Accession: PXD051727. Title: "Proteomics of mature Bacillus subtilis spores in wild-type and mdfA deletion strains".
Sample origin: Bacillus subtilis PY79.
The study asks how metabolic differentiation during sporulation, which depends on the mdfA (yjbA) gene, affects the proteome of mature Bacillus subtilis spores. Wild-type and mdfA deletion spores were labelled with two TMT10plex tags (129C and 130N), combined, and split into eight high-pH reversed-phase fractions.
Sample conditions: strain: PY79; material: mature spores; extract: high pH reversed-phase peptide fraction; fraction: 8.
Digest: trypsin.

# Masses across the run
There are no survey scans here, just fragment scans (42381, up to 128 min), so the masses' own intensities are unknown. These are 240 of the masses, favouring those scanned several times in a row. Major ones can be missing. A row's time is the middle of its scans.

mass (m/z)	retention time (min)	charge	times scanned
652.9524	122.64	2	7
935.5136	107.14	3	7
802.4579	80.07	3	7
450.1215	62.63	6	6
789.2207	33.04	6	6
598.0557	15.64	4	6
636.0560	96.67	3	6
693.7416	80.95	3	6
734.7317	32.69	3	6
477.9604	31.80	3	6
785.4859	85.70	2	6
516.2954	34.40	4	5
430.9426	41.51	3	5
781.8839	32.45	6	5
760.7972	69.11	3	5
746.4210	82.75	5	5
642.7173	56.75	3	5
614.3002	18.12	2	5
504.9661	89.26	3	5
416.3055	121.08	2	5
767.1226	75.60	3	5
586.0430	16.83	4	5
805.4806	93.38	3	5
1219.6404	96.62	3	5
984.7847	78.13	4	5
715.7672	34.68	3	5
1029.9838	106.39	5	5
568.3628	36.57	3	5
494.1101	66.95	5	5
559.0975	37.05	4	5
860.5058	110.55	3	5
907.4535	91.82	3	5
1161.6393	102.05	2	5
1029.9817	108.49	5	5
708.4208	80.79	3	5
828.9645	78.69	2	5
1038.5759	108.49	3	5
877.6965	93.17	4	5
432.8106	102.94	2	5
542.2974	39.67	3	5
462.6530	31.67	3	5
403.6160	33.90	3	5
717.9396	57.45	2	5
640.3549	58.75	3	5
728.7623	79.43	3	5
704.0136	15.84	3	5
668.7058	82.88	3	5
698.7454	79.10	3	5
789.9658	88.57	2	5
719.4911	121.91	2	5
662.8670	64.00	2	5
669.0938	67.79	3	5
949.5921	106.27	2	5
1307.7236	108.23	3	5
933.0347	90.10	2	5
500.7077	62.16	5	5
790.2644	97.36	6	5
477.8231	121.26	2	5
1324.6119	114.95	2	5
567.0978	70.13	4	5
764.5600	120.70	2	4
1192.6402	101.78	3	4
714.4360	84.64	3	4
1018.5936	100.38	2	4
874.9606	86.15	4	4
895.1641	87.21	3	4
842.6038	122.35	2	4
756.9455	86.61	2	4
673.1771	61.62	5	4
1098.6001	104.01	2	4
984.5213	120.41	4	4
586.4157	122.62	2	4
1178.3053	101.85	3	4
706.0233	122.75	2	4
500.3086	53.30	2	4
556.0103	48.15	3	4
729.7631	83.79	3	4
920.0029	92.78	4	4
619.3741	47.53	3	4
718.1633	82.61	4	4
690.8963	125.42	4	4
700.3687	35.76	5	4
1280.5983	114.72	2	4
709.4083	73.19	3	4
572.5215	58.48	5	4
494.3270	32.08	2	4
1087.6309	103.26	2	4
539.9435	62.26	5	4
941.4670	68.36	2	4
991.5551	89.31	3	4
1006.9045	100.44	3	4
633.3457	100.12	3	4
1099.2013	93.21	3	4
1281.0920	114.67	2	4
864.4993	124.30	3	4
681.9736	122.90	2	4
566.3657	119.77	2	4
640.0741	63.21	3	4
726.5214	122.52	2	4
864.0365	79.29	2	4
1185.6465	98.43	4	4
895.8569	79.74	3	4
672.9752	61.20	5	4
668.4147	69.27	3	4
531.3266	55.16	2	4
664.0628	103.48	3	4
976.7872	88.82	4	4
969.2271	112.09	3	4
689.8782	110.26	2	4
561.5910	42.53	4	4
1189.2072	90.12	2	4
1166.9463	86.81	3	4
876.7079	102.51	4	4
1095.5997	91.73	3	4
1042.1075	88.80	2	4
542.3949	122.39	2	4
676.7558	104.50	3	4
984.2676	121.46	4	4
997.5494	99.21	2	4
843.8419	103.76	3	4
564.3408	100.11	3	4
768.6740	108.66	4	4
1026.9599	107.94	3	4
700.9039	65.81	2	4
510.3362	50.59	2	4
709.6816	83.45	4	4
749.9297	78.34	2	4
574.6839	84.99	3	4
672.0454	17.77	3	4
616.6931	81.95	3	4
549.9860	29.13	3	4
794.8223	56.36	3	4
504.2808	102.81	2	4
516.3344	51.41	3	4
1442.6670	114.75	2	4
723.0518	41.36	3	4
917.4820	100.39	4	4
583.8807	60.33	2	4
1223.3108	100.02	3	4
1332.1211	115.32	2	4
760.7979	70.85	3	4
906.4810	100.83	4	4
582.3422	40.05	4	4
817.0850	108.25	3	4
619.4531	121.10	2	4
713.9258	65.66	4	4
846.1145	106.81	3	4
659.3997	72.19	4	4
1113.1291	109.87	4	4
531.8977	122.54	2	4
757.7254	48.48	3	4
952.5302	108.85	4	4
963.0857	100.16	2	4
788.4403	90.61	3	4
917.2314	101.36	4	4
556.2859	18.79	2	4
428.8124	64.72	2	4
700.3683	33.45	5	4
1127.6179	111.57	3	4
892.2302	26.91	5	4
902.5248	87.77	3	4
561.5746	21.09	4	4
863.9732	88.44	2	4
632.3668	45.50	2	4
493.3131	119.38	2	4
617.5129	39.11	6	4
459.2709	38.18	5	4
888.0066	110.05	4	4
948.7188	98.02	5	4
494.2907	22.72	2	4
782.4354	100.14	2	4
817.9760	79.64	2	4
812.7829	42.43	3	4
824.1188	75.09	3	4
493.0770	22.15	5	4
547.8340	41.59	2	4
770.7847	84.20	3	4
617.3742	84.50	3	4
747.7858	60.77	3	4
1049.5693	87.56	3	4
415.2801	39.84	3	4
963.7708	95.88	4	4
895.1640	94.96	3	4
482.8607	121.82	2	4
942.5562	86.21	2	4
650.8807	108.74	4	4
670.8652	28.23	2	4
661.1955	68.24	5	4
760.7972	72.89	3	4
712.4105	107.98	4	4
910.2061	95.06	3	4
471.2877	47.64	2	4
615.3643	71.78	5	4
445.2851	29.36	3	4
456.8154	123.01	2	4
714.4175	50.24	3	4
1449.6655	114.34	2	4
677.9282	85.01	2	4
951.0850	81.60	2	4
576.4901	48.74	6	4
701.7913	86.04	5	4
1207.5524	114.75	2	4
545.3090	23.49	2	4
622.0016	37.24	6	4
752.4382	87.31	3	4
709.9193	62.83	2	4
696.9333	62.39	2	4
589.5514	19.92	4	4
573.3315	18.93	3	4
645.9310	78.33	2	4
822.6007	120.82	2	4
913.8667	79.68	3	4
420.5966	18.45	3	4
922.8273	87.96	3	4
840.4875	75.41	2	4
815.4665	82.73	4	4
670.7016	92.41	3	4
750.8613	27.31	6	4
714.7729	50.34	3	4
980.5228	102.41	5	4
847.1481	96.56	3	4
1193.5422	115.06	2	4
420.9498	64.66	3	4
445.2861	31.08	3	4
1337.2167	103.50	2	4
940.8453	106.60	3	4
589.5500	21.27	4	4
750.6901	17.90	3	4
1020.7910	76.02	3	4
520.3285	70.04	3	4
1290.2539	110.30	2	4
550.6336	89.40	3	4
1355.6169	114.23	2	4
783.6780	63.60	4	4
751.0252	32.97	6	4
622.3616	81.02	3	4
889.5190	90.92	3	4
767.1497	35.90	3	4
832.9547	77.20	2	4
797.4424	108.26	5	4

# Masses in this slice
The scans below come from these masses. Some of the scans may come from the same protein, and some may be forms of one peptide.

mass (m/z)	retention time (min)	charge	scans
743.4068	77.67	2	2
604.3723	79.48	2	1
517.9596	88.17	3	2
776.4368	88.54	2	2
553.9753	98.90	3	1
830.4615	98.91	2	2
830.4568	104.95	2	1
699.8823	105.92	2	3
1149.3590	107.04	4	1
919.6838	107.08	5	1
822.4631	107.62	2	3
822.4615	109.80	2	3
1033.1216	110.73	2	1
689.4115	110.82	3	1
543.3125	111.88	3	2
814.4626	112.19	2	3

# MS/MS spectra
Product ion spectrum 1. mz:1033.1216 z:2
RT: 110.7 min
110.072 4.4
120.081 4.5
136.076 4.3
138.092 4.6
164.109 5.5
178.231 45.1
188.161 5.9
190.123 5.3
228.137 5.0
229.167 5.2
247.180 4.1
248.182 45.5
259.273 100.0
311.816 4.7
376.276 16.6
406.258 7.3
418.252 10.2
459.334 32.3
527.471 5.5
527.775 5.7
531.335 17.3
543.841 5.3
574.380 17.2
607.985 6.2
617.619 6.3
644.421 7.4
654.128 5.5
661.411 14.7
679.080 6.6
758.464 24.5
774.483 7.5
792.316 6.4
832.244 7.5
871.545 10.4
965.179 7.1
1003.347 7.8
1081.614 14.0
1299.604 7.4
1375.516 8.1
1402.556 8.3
Likeliest peptide: [+229.1629]-STLLNLISGYISPTK[+229.1629] 0.99
Fragment annotation: 758.464 -> b5, 531.335 -> b3, 574.380 -> y3, 376.276 -> y1, 661.411 -> y4, 1081.614 -> y8, 871.545 -> b6, 418.252 -> b2, 644.421 -> b4, 136.076 -> Imm-Y

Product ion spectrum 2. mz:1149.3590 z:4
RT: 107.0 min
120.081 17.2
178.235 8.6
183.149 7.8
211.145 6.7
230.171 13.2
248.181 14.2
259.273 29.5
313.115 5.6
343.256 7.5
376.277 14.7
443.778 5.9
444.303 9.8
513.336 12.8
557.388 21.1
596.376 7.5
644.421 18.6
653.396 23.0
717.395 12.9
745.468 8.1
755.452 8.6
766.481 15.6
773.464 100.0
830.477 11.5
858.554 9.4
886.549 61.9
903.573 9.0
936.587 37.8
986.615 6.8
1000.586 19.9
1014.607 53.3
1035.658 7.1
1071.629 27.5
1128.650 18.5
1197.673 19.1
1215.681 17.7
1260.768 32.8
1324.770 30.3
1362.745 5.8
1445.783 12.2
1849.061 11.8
Likeliest peptide: [+229.1629]-LTLSELQGGSFTITNGGTFGSLM[+15.9949]STPILNSPQVGILGM[+15.9949]HK[+229.1629] 0.90
Fragment annotation: 773.464 -> b5, 886.549 -> b6, 1014.607 -> b7, 936.587 -> y7-CH4SO, 1260.768 -> y10-CH4SO, 1324.770 -> y10, 1071.629 -> b8, 653.396 -> y4-CH4SO, 557.388 -> b3, 1000.586 -> y7, 1197.673 -> b10-H2O, 644.421 -> b4, 1128.650 -> b9, 1215.681 -> b10, 120.081 -> Imm-F, 766.481 -> y5-CH4SO, 376.277 -> y1, 230.171 -> intact tag, 717.395 -> y4, 513.336 -> y2, 1445.783 -> b12-H2O, 1849.061 -> y15, 830.477 -> y5, 444.303 -> b2, 858.554 -> a6, 755.452 -> b5-H2O, 745.468 -> a5, 183.149 -> int. PI-CO, 343.256 -> b1, 596.376 -> y3-CH4SO, 1035.658 -> y8-CH4SO, 986.615 -> a7, 211.145 -> int. PI, 1362.745 -> b11

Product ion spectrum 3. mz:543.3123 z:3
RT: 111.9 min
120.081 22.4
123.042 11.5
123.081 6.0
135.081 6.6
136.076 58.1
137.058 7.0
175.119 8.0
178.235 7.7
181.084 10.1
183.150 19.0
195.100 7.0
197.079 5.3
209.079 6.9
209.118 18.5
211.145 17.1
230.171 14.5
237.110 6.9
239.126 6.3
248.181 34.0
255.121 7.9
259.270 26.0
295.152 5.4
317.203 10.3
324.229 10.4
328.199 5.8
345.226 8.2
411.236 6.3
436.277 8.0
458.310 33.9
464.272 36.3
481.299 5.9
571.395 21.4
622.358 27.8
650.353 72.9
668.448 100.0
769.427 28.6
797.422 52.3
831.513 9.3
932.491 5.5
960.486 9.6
Likeliest peptide: [+229.1629]-SFWFYPIILGR 0.99
Fragment annotation: 668.448 -> y6, 650.353 -> b3, 136.076 -> Imm-Y, 797.422 -> b4, 464.272 -> b2, 458.310 -> y4, 769.427 -> a4, 622.358 -> a3, 120.081 -> Imm-F, 571.395 -> y5, 183.150 -> int. PI-CO, 211.145 -> int. PI, 230.171 -> intact tag, 324.229 -> int. PII, 317.203 -> b1, 960.486 -> b5, 831.513 -> y7, 345.226 -> y3, 436.277 -> a2, 175.119 -> y1, 328.199 -> y3-NH3, 932.491 -> a5

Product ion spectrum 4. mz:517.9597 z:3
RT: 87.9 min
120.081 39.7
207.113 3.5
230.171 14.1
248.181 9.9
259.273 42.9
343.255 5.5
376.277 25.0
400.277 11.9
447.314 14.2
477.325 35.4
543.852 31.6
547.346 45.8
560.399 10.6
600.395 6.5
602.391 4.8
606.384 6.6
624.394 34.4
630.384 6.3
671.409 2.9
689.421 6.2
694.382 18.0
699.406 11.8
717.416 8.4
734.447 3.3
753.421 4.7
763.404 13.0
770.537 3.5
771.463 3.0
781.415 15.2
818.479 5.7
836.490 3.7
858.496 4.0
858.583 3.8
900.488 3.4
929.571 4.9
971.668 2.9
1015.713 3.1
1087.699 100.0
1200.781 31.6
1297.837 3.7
Likeliest peptide: [+229.1629]-LGFM[+15.9949]SFFTK[+229.1629] 0.99
Fragment annotation: 547.346 -> b3, 120.081 -> Imm-F, 477.325 -> y2, 624.394 -> y3, 376.277 -> y1, 694.382 -> b4, 781.415 -> b5, 230.171 -> intact tag, 763.404 -> b5-H2O, 400.277 -> b2, 717.416 -> b5-CH4SO, 606.384 -> y3-H2O, 630.384 -> b4-CH4SO, 343.255 -> b1, 753.421 -> a5, 858.496 -> y5, 771.463 -> y4

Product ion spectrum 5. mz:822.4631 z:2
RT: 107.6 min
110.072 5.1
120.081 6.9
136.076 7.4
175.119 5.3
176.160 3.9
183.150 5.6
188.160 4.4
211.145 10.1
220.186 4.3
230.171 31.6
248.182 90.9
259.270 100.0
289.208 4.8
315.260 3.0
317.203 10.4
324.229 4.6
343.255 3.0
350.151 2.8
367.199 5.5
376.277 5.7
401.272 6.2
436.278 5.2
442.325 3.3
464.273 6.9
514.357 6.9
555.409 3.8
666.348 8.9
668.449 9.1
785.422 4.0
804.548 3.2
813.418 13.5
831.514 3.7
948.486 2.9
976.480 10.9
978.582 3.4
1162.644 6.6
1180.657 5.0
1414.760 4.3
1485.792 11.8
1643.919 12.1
Compared with scan 3, this peptide measures about 16.00 Da heavier. Shared peaks include that scan's b1, b2, y1, y6 and y7. Moved by the same mass: scan 3's b3 to 666.348, b4 to 813.418, b5 to 976.480.
Likeliest peptide: [+229.1629]-SFW[+15.9949]FYPIILGR 0.90
Fragment annotation: 230.171 -> intact tag, 813.418 -> b4, 1643.919 -> p, 976.480 -> b5, 317.203 -> b1, 668.449 -> y6, 666.348 -> b3, 136.076 -> Imm-Y, 120.081 -> Imm-F, 464.273 -> b2, 175.119 -> y1, 436.278 -> a2, 1180.657 -> y9, 289.208 -> a1, 324.229 -> int. PII, 785.422 -> a4, 831.514 -> y7, 978.582 -> y8, 948.486 -> a5

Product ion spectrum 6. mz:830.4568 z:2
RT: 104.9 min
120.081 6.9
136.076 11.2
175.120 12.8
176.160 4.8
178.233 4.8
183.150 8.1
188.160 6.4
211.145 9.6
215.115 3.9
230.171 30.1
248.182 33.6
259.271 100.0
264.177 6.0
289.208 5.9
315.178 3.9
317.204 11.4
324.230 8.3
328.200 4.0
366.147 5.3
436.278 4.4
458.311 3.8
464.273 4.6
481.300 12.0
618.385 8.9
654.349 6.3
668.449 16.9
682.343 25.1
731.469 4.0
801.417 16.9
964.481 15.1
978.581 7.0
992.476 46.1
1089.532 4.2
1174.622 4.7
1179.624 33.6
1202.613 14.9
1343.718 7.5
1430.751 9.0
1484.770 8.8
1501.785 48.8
Compared with scan 3, the neutral mass is about 31.98 Da heavier. The peaks in common include that scan's b1, b2, y1, y4 and y6. Shifted by that mass: scan 3's b3 to 682.343, b5 to 992.476.
Likeliest peptide: [+229.1629]-SFW[+31.9898]FYPIILGR 0.90
Fragment annotation: 992.476 -> b5, 1179.624 -> y9-NH3, 230.171 -> intact tag, 682.343 -> b3, 668.449 -> y6, 964.481 -> a5, 1202.613 -> b7, 175.120 -> y1, 317.204 -> b1, 136.076 -> Imm-Y, 324.230 -> int. PII, 1343.718 -> y10, 978.581 -> y8, 120.081 -> Imm-F, 654.349 -> a3, 289.208 -> a1, 1174.622 -> a7, 464.273 -> b2, 436.278 -> a2, 1089.532 -> b6, 328.200 -> y3-NH3, 215.115 -> y2-NH3, 458.311 -> y4

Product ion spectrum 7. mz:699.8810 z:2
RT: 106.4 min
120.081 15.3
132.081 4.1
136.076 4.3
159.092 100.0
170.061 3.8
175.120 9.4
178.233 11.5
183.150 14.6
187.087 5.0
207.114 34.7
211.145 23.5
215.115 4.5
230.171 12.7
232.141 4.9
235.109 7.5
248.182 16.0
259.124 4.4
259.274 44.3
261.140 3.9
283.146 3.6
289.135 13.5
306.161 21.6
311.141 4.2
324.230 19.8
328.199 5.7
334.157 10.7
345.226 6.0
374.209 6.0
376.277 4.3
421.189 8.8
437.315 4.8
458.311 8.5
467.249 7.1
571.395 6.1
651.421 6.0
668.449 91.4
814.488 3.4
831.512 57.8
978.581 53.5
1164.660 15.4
Relative to scan 3, this peptide measures about 229.17 Da lighter. Recurring here: scan 3's y1, y3, y4, y5, y6 and y7. Moved by the same mass: scan 3's b2 to 235.109, b3 to 421.189.
Likeliest peptide: SFWFYPIILGR 0.99
Fragment annotation: 159.092 -> Imm-W, 668.449 -> y6, 831.512 -> y7, 978.581 -> y8, 207.114 -> a2, 211.145 -> int. PI, 306.161 -> int. FW-CO, 324.230 -> int. PII, 1164.660 -> y9, 120.081 -> Imm-F, 183.150 -> int. PI-CO, 334.157 -> int. FW, 175.120 -> y1, 421.189 -> b3, 458.311 -> y4, 235.109 -> b2, 571.395 -> y5, 374.209 -> int. YPI, 345.226 -> y3, 651.421 -> y6-NH3, 328.199 -> y3-NH3, 232.141 -> y2, 437.315 -> int. PIIL, 215.115 -> y2-NH3, 136.076 -> Imm-Y, 311.141 -> int. FY, 283.146 -> int. FY-CO, 814.488 -> y7-NH3

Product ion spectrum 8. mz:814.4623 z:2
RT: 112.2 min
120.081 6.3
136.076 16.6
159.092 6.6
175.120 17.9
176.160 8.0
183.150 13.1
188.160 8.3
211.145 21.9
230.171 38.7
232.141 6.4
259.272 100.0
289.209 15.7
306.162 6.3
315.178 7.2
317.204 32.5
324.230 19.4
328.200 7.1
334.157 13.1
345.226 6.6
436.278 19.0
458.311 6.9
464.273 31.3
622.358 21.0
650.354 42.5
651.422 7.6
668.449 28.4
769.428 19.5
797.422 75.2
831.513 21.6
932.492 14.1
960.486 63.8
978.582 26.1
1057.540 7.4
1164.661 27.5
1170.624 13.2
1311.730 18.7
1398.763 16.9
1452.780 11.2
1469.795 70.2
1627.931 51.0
Same neutral mass as scan 3, in a different charge state and at about the same time. The peaks in common include scan 3's b3, b4, b5, y1, y3, y4, y6 and y7.
Likeliest peptide: [+229.1629]-SFWFYPIILGR 0.99
Fragment annotation: 797.422 -> b4, 960.486 -> b5, 1627.931 -> p, 650.354 -> b3, 230.171 -> intact tag, 317.204 -> b1, 464.273 -> b2, 668.449 -> y6, 1164.661 -> y9, 978.582 -> y8, 211.145 -> int. PI, 831.513 -> y7, 622.358 -> a3, 769.428 -> a4, 324.230 -> int. PII, 436.278 -> a2, 1311.730 -> y10, 175.120 -> y1, 136.076 -> Imm-Y, 289.209 -> a1, 932.492 -> a5, 1170.624 -> b7, 334.157 -> int. FW, 183.150 -> int. PI-CO, 651.422 -> y6-NH3, 1057.540 -> b6, 328.200 -> y3-NH3, 458.311 -> y4, 345.226 -> y3, 159.092 -> Imm-W, 232.141 -> y2, 120.081 -> Imm-F, 306.162 -> int. FW-CO

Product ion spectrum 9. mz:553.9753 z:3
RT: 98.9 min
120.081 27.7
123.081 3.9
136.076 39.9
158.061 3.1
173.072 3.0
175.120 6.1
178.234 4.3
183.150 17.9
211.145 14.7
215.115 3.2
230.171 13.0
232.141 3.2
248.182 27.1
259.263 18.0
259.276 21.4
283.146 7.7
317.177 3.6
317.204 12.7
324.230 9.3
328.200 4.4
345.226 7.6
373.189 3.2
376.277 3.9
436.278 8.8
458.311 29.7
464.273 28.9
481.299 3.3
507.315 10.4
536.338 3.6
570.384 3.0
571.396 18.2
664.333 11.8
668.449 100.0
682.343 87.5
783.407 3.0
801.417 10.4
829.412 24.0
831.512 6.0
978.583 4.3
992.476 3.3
Same neutral mass as scan 6, at another charge, but 6 min earlier. Recurring here: scan 6's b1, b2, b3, b5, y1, y4, y6 and y8.
Likeliest peptide: [+229.1629]-SFW[+31.9898]FYPIILGR 0.90
Fragment annotation: 668.449 -> y6, 682.343 -> b3, 136.076 -> Imm-Y, 458.311 -> y4, 464.273 -> b2, 120.081 -> Imm-F, 829.412 -> b4, 571.396 -> y5, 183.150 -> int. PI-CO, 211.145 -> int. PI, 230.171 -> intact tag, 317.204 -> b1, 664.333 -> b3-H2O, 801.417 -> a4, 324.230 -> int. PII, 436.278 -> a2, 345.226 -> y3, 175.120 -> y1, 831.512 -> y7, 328.200 -> y3-NH3, 978.583 -> y8, 992.476 -> b5, 232.141 -> y2, 215.115 -> y2-NH3

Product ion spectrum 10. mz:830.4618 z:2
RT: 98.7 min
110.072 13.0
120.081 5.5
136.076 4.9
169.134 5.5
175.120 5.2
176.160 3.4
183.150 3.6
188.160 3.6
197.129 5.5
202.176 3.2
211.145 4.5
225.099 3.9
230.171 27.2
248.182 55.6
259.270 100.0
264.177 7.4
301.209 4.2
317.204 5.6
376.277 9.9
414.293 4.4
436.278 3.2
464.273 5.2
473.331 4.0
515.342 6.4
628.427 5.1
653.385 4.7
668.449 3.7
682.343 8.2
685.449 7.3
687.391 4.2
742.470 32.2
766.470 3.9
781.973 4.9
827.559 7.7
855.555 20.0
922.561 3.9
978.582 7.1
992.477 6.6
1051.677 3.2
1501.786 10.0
Likeliest peptide: [+229.1629]-SFW[+31.9898]FYPIILGR 0.40; else something else 0.60
Fragment annotation: 230.171 -> intact tag, 682.343 -> b3, 978.582 -> y8, 992.477 -> b5, 317.204 -> b1, 120.081 -> Imm-F, 464.273 -> b2, 175.120 -> y1, 136.076 -> Imm-Y, 668.449 -> y6, 436.278 -> a2

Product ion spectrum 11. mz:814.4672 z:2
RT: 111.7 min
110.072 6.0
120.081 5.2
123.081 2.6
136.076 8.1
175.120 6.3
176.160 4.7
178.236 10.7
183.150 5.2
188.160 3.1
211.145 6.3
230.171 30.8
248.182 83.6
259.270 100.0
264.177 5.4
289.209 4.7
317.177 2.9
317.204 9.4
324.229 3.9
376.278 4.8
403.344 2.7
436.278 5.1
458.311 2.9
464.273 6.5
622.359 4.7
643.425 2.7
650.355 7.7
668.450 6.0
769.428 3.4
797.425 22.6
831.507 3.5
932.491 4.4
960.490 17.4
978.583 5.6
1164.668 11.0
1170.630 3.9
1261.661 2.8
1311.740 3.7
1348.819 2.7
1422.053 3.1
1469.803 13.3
The same neutral mass as scan 3, at another charge and at about the same time. The peaks in common include scan 3's b2, b3, b4, b5, y1, y4, y6 and y7.
Likeliest peptide: [+229.1629]-SFWFYPIILGR 0.99
Fragment annotation: 230.171 -> intact tag, 797.425 -> b4, 960.490 -> b5, 1164.668 -> y9, 317.204 -> b1, 136.076 -> Imm-Y, 650.355 -> b3, 464.273 -> b2, 175.120 -> y1, 668.450 -> y6, 978.583 -> y8, 120.081 -> Imm-F, 436.278 -> a2, 622.359 -> a3, 289.209 -> a1, 932.491 -> a5, 324.229 -> int. PII, 1170.630 -> b7, 1311.740 -> y10, 831.507 -> y7, 769.428 -> a4, 458.311 -> y4

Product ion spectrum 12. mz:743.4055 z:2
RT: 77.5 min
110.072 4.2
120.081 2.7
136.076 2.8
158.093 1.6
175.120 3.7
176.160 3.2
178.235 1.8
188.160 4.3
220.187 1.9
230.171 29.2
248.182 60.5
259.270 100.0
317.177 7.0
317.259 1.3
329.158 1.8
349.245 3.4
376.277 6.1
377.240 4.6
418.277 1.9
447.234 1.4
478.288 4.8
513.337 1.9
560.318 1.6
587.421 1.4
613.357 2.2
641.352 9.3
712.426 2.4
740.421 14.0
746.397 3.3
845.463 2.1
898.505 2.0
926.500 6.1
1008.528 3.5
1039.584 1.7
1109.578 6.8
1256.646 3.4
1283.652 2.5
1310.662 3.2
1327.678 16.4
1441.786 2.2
Likeliest peptide: [+229.1629]-FTYVWLTNGR 0.99
Fragment annotation: 230.171 -> intact tag, 740.421 -> b4, 641.352 -> b3, 1109.578 -> y9, 926.500 -> b5, 478.288 -> b2, 377.240 -> b1, 175.120 -> y1, 1008.528 -> y8, 349.245 -> a1, 746.397 -> y6, 136.076 -> Imm-Y, 120.081 -> Imm-F, 712.426 -> a4, 613.357 -> a3, 845.463 -> y7, 898.505 -> a5, 329.158 -> y3-NH3, 1039.584 -> b6, 158.093 -> y1-NH3, 560.318 -> y5, 447.234 -> y4

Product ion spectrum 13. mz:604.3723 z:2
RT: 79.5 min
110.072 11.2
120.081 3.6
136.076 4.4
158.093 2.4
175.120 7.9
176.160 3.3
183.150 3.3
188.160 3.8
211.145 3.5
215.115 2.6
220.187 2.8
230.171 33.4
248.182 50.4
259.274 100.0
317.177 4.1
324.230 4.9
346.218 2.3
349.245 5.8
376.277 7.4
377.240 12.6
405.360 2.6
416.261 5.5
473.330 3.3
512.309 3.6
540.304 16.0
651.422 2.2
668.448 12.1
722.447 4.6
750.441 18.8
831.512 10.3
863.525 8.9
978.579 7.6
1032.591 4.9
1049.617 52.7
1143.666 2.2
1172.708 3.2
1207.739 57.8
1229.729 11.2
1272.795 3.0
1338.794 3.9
Relative to scan 7, the neutral mass is about 191.02 Da lighter. Recurring here: that scan's y1, y6 and y7.
Likeliest peptide: [+229.1629]-FYPIILGR 0.99
Fragment annotation: 1207.739 -> p, 230.171 -> intact tag, 750.441 -> b4, 540.304 -> b2, 377.240 -> b1, 668.448 -> y6, 831.512 -> y7, 863.525 -> b5, 175.120 -> y1, 349.245 -> a1, 416.261 -> y7²⁺, 324.230 -> int. PII, 722.447 -> a4, 136.076 -> Imm-Y, 120.081 -> Imm-F, 512.309 -> a2, 215.115 -> y2-NH3, 158.093 -> y1-NH3, 651.422 -> y6-NH3

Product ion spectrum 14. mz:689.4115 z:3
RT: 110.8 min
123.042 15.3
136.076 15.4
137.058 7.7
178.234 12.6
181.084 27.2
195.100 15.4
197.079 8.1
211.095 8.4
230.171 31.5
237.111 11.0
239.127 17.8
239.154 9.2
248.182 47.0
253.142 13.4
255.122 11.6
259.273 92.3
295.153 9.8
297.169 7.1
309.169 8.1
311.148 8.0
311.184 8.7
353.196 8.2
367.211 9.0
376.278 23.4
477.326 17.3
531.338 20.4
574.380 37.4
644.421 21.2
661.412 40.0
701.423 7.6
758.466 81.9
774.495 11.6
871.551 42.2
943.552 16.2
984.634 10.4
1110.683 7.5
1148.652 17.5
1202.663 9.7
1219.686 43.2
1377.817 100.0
Likeliest peptide: [+229.1629]-STLLNLISGYISPTK[+229.1629] selected as M+1 0.99
Fragment annotation: 758.466 -> b5, 871.551 -> b6, 661.412 -> y4, 574.380 -> y3, 230.171 -> intact tag, 376.278 -> y1, 644.421 -> b4, 531.338 -> b3, 477.326 -> y2, 136.076 -> Imm-Y, 774.495 -> y5, 984.634 -> b7, 1110.683 -> b9-H2O

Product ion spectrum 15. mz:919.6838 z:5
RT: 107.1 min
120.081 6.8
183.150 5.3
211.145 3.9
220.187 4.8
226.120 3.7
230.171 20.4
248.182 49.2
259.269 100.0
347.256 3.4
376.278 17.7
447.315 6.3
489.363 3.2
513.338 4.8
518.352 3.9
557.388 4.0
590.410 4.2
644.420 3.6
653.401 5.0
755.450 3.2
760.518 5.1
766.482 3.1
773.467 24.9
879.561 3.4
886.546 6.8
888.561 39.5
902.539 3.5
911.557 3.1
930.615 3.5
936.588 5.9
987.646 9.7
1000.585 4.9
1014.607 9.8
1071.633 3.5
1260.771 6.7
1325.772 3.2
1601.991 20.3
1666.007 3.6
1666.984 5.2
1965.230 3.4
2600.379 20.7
Same neutral mass as scan 2, in a different charge state and at about the same time. The peaks in common include scan 2's b4, b5, b6, b7, b8, y1, y2 and y7.
Likeliest peptide: [+229.1629]-LTLSELQGGSFTITNGGTFGSLM[+15.9949]STPILNSPQVGILGM[+15.9949]HK[+229.1629] 0.60; else something else 0.40
Fragment annotation: 773.467 -> b5, 230.171 -> intact tag, 376.278 -> y1, 1014.607 -> b7, 120.081 -> Imm-F, 886.546 -> b6, 1260.771 -> y10-CH4SO, 936.588 -> y7-CH4SO, 1000.585 -> y7, 513.338 -> y2, 557.388 -> b3, 644.420 -> b4, 1071.633 -> b8, 879.561 -> y6-CH4SO, 755.450 -> b5-H2O, 766.482 -> y5-CH4SO

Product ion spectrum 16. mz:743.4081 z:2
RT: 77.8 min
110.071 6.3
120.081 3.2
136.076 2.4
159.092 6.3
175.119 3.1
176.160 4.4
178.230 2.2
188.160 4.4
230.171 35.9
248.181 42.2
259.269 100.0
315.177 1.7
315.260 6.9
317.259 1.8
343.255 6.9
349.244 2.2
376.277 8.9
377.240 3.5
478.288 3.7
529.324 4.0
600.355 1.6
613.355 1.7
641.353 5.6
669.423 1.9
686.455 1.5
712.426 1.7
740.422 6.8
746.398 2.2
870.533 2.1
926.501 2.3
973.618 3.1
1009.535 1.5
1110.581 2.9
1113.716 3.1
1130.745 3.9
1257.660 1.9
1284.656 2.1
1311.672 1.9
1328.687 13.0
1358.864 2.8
The same precursor as scan 12 and at about the same time. Shared peaks include that scan's b1, b2, b3, b4, b5, y1 and y6.
Likeliest peptide: [+229.1629]-FTYVWLTNGR 0.90
Fragment annotation: 230.171 -> intact tag, 740.422 -> b4, 159.092 -> Imm-W, 641.353 -> b3, 478.288 -> b2, 377.240 -> b1, 120.081 -> Imm-F, 175.119 -> y1, 136.076 -> Imm-Y, 926.501 -> b5, 349.244 -> a1, 746.398 -> y6, 613.355 -> a3, 712.426 -> a4

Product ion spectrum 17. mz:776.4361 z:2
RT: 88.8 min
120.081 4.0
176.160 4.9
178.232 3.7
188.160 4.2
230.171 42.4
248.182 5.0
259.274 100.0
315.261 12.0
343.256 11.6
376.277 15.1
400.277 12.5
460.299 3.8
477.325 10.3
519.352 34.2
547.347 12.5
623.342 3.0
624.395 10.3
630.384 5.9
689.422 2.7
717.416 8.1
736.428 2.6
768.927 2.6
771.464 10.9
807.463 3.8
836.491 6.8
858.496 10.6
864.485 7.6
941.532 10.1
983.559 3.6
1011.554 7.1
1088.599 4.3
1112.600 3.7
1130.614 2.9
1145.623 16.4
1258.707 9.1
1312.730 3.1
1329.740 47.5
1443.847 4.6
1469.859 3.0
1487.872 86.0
The same neutral mass as scan 4, in a different charge state. Recurring here: scan 4's b1, b2, b3, y1, y2, y3, y4 and y5.
Likeliest peptide: [+229.1629]-LGFM[+15.9949]SFFTK[+229.1629] 0.99
Fragment annotation: 230.171 -> intact tag, 519.352 -> a3, 1145.623 -> y8-CH4SO, 376.277 -> y1, 547.347 -> b3, 400.277 -> b2, 315.261 -> a1, 343.256 -> b1, 771.464 -> y4, 858.496 -> y5, 624.395 -> y3, 477.325 -> y2, 941.532 -> y6-CH4SO, 717.416 -> b5-CH4SO, 864.485 -> b6-CH4SO, 1011.554 -> b7-CH4SO, 630.384 -> b4-CH4SO, 1088.599 -> y7-CH4SO, 120.081 -> Imm-F, 460.299 -> y2-NH3, 1112.600 -> b8-CH4SO

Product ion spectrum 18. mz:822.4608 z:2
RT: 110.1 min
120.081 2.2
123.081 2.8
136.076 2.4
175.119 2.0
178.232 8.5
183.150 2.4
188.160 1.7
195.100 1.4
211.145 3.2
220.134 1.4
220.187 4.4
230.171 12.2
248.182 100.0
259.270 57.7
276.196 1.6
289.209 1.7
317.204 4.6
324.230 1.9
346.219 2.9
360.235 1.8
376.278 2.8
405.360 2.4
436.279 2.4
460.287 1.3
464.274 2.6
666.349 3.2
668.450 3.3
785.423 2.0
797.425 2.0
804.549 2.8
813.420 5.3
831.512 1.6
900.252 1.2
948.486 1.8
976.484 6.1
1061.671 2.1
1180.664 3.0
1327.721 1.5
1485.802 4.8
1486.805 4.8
Same precursor as scan 5, but 2 min later. Recurring here: scan 5's b2, b3, b4, b5, y1, y6, y7 and y9.
Likeliest peptide: [+229.1629]-SFW[+15.9949]FYPIILGR 0.90
Fragment annotation: 230.171 -> intact tag, 976.484 -> b5, 813.420 -> b4, 317.204 -> b1, 668.450 -> y6, 666.349 -> b3, 1180.664 -> y9, 464.274 -> b2, 136.076 -> Imm-Y, 436.279 -> a2, 120.081 -> Imm-F, 175.119 -> y1, 785.423 -> a4, 948.486 -> a5, 289.209 -> a1, 831.512 -> y7, 1327.721 -> y10

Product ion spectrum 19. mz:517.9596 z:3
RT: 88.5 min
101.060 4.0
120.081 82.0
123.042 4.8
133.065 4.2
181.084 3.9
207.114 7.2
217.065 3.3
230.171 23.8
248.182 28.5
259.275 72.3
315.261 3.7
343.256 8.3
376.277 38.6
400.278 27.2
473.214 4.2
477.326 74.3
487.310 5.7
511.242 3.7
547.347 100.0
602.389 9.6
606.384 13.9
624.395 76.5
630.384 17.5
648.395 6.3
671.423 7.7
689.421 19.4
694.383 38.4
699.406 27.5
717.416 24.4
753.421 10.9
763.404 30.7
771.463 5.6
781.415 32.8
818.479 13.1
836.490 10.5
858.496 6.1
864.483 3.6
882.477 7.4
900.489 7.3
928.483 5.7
Same precursor as scan 4. Recurring here: that scan's b3, b4, b5, y1, y2, y3, y4 and y5.
Likeliest peptide: [+229.1629]-LGFM[+15.9949]SFFTK[+229.1629] 0.99
Fragment annotation: 547.347 -> b3, 120.081 -> Imm-F, 624.395 -> y3, 477.326 -> y2, 376.277 -> y1, 694.383 -> b4, 781.415 -> b5, 763.404 -> b5-H2O, 400.278 -> b2, 717.416 -> b5-CH4SO, 230.171 -> intact tag, 630.384 -> b4-CH4SO, 606.384 -> y3-H2O, 753.421 -> a5, 343.256 -> b1, 900.489 -> a6, 858.496 -> y5, 928.483 -> b6, 771.463 -> y4, 315.261 -> a1, 864.483 -> b6-CH4SO

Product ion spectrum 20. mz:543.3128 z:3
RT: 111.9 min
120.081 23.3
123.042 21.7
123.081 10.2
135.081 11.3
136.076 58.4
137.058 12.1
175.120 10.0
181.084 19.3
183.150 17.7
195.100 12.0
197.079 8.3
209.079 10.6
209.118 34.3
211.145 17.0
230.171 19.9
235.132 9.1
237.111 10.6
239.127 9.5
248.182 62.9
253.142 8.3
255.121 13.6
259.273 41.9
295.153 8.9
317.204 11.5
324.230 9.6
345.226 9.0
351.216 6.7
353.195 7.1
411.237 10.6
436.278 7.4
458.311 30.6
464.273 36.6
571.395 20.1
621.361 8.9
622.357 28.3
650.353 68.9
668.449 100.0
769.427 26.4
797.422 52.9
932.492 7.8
Same precursor as scan 3 and at about the same time. Shared peaks include scan 3's b2, b3, b4, y1, y3, y4, y5 and y6.
Likeliest peptide: [+229.1629]-SFWFYPIILGR 0.99
Fragment annotation: 668.449 -> y6, 650.353 -> b3, 136.076 -> Imm-Y, 797.422 -> b4, 464.273 -> b2, 458.311 -> y4, 622.357 -> a3, 769.427 -> a4, 120.081 -> Imm-F, 571.395 -> y5, 230.171 -> intact tag, 183.150 -> int. PI-CO, 211.145 -> int. PI, 317.204 -> b1, 175.120 -> y1, 324.230 -> int. PII, 345.226 -> y3, 436.278 -> a2

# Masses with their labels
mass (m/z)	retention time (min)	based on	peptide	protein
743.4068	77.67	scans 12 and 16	[+229.1629]-FTYVWLTNGR	Transporter (A0AAP1H8M8)
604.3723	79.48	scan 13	[+229.1629]-FYPIILGR	Transporter (A0AAP1H8M8)
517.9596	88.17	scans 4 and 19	[+229.1629]-LGFM[+15.9949]SFFTK[+229.1629]	odhB
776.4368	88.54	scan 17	[+229.1629]-LGFM[+15.9949]SFFTK[+229.1629]	odhB
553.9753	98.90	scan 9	[+229.1629]-SFW[+31.9898]FYPIILGR	Transporter (A0AAP1H8M8)
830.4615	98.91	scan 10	[+229.1629]-SFW[+31.9898]FYPIILGR (only a guess)	Transporter (A0AAP1H8M8), if the peptide is right
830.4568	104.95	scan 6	[+229.1629]-SFW[+31.9898]FYPIILGR	Transporter (A0AAP1H8M8)
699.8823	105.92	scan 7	SFWFYPIILGR	Transporter (A0AAP1H8M8)
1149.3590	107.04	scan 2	[+229.1629]-LTLSELQGGSFTITNGGTFGSLM[+15.9949]STPILNSPQVGILGM[+15.9949]HK[+229.1629]	odhB
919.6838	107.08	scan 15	[+229.1629]-LTLSELQGGSFTITNGGTFGSLM[+15.9949]STPILNSPQVGILGM[+15.9949]HK[+229.1629] (uncertain)	odhB, if the peptide is right
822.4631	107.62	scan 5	[+229.1629]-SFW[+15.9949]FYPIILGR	Transporter (A0AAP1H8M8)
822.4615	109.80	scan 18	[+229.1629]-SFW[+15.9949]FYPIILGR	Transporter (A0AAP1H8M8)
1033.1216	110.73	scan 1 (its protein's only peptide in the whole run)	[+229.1629]-STLLNLISGYISPTK[+229.1629]	ytrE (rests on one peptide)
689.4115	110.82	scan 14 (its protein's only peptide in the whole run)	[+229.1629]-STLLNLISGYISPTK[+229.1629] selected as M+1	ytrE (rests on one peptide)
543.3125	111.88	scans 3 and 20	[+229.1629]-SFWFYPIILGR	Transporter (A0AAP1H8M8)
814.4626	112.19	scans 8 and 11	[+229.1629]-SFWFYPIILGR	Transporter (A0AAP1H8M8)

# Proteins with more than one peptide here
- Scans 2, 4, 17 and 19: 2 peptides of Dihydrolipoyllysine-residue succinyltransferase component of 2-oxoglutarate dehydrogenase complex (odhB, P16263). These scans cover residues 243-251 and 322-361 of its 417 residues. Scan 15 may belong here too.
- Scans 3, 5, 6, 7, 8, 9, 11, 12, 13, 16, 18 and 20: 3 peptides of Transporter (B4122_2914, A0AAP1H8M8). These scans cover residues 144-164 of its 196 residues. Scan 10 may belong here too.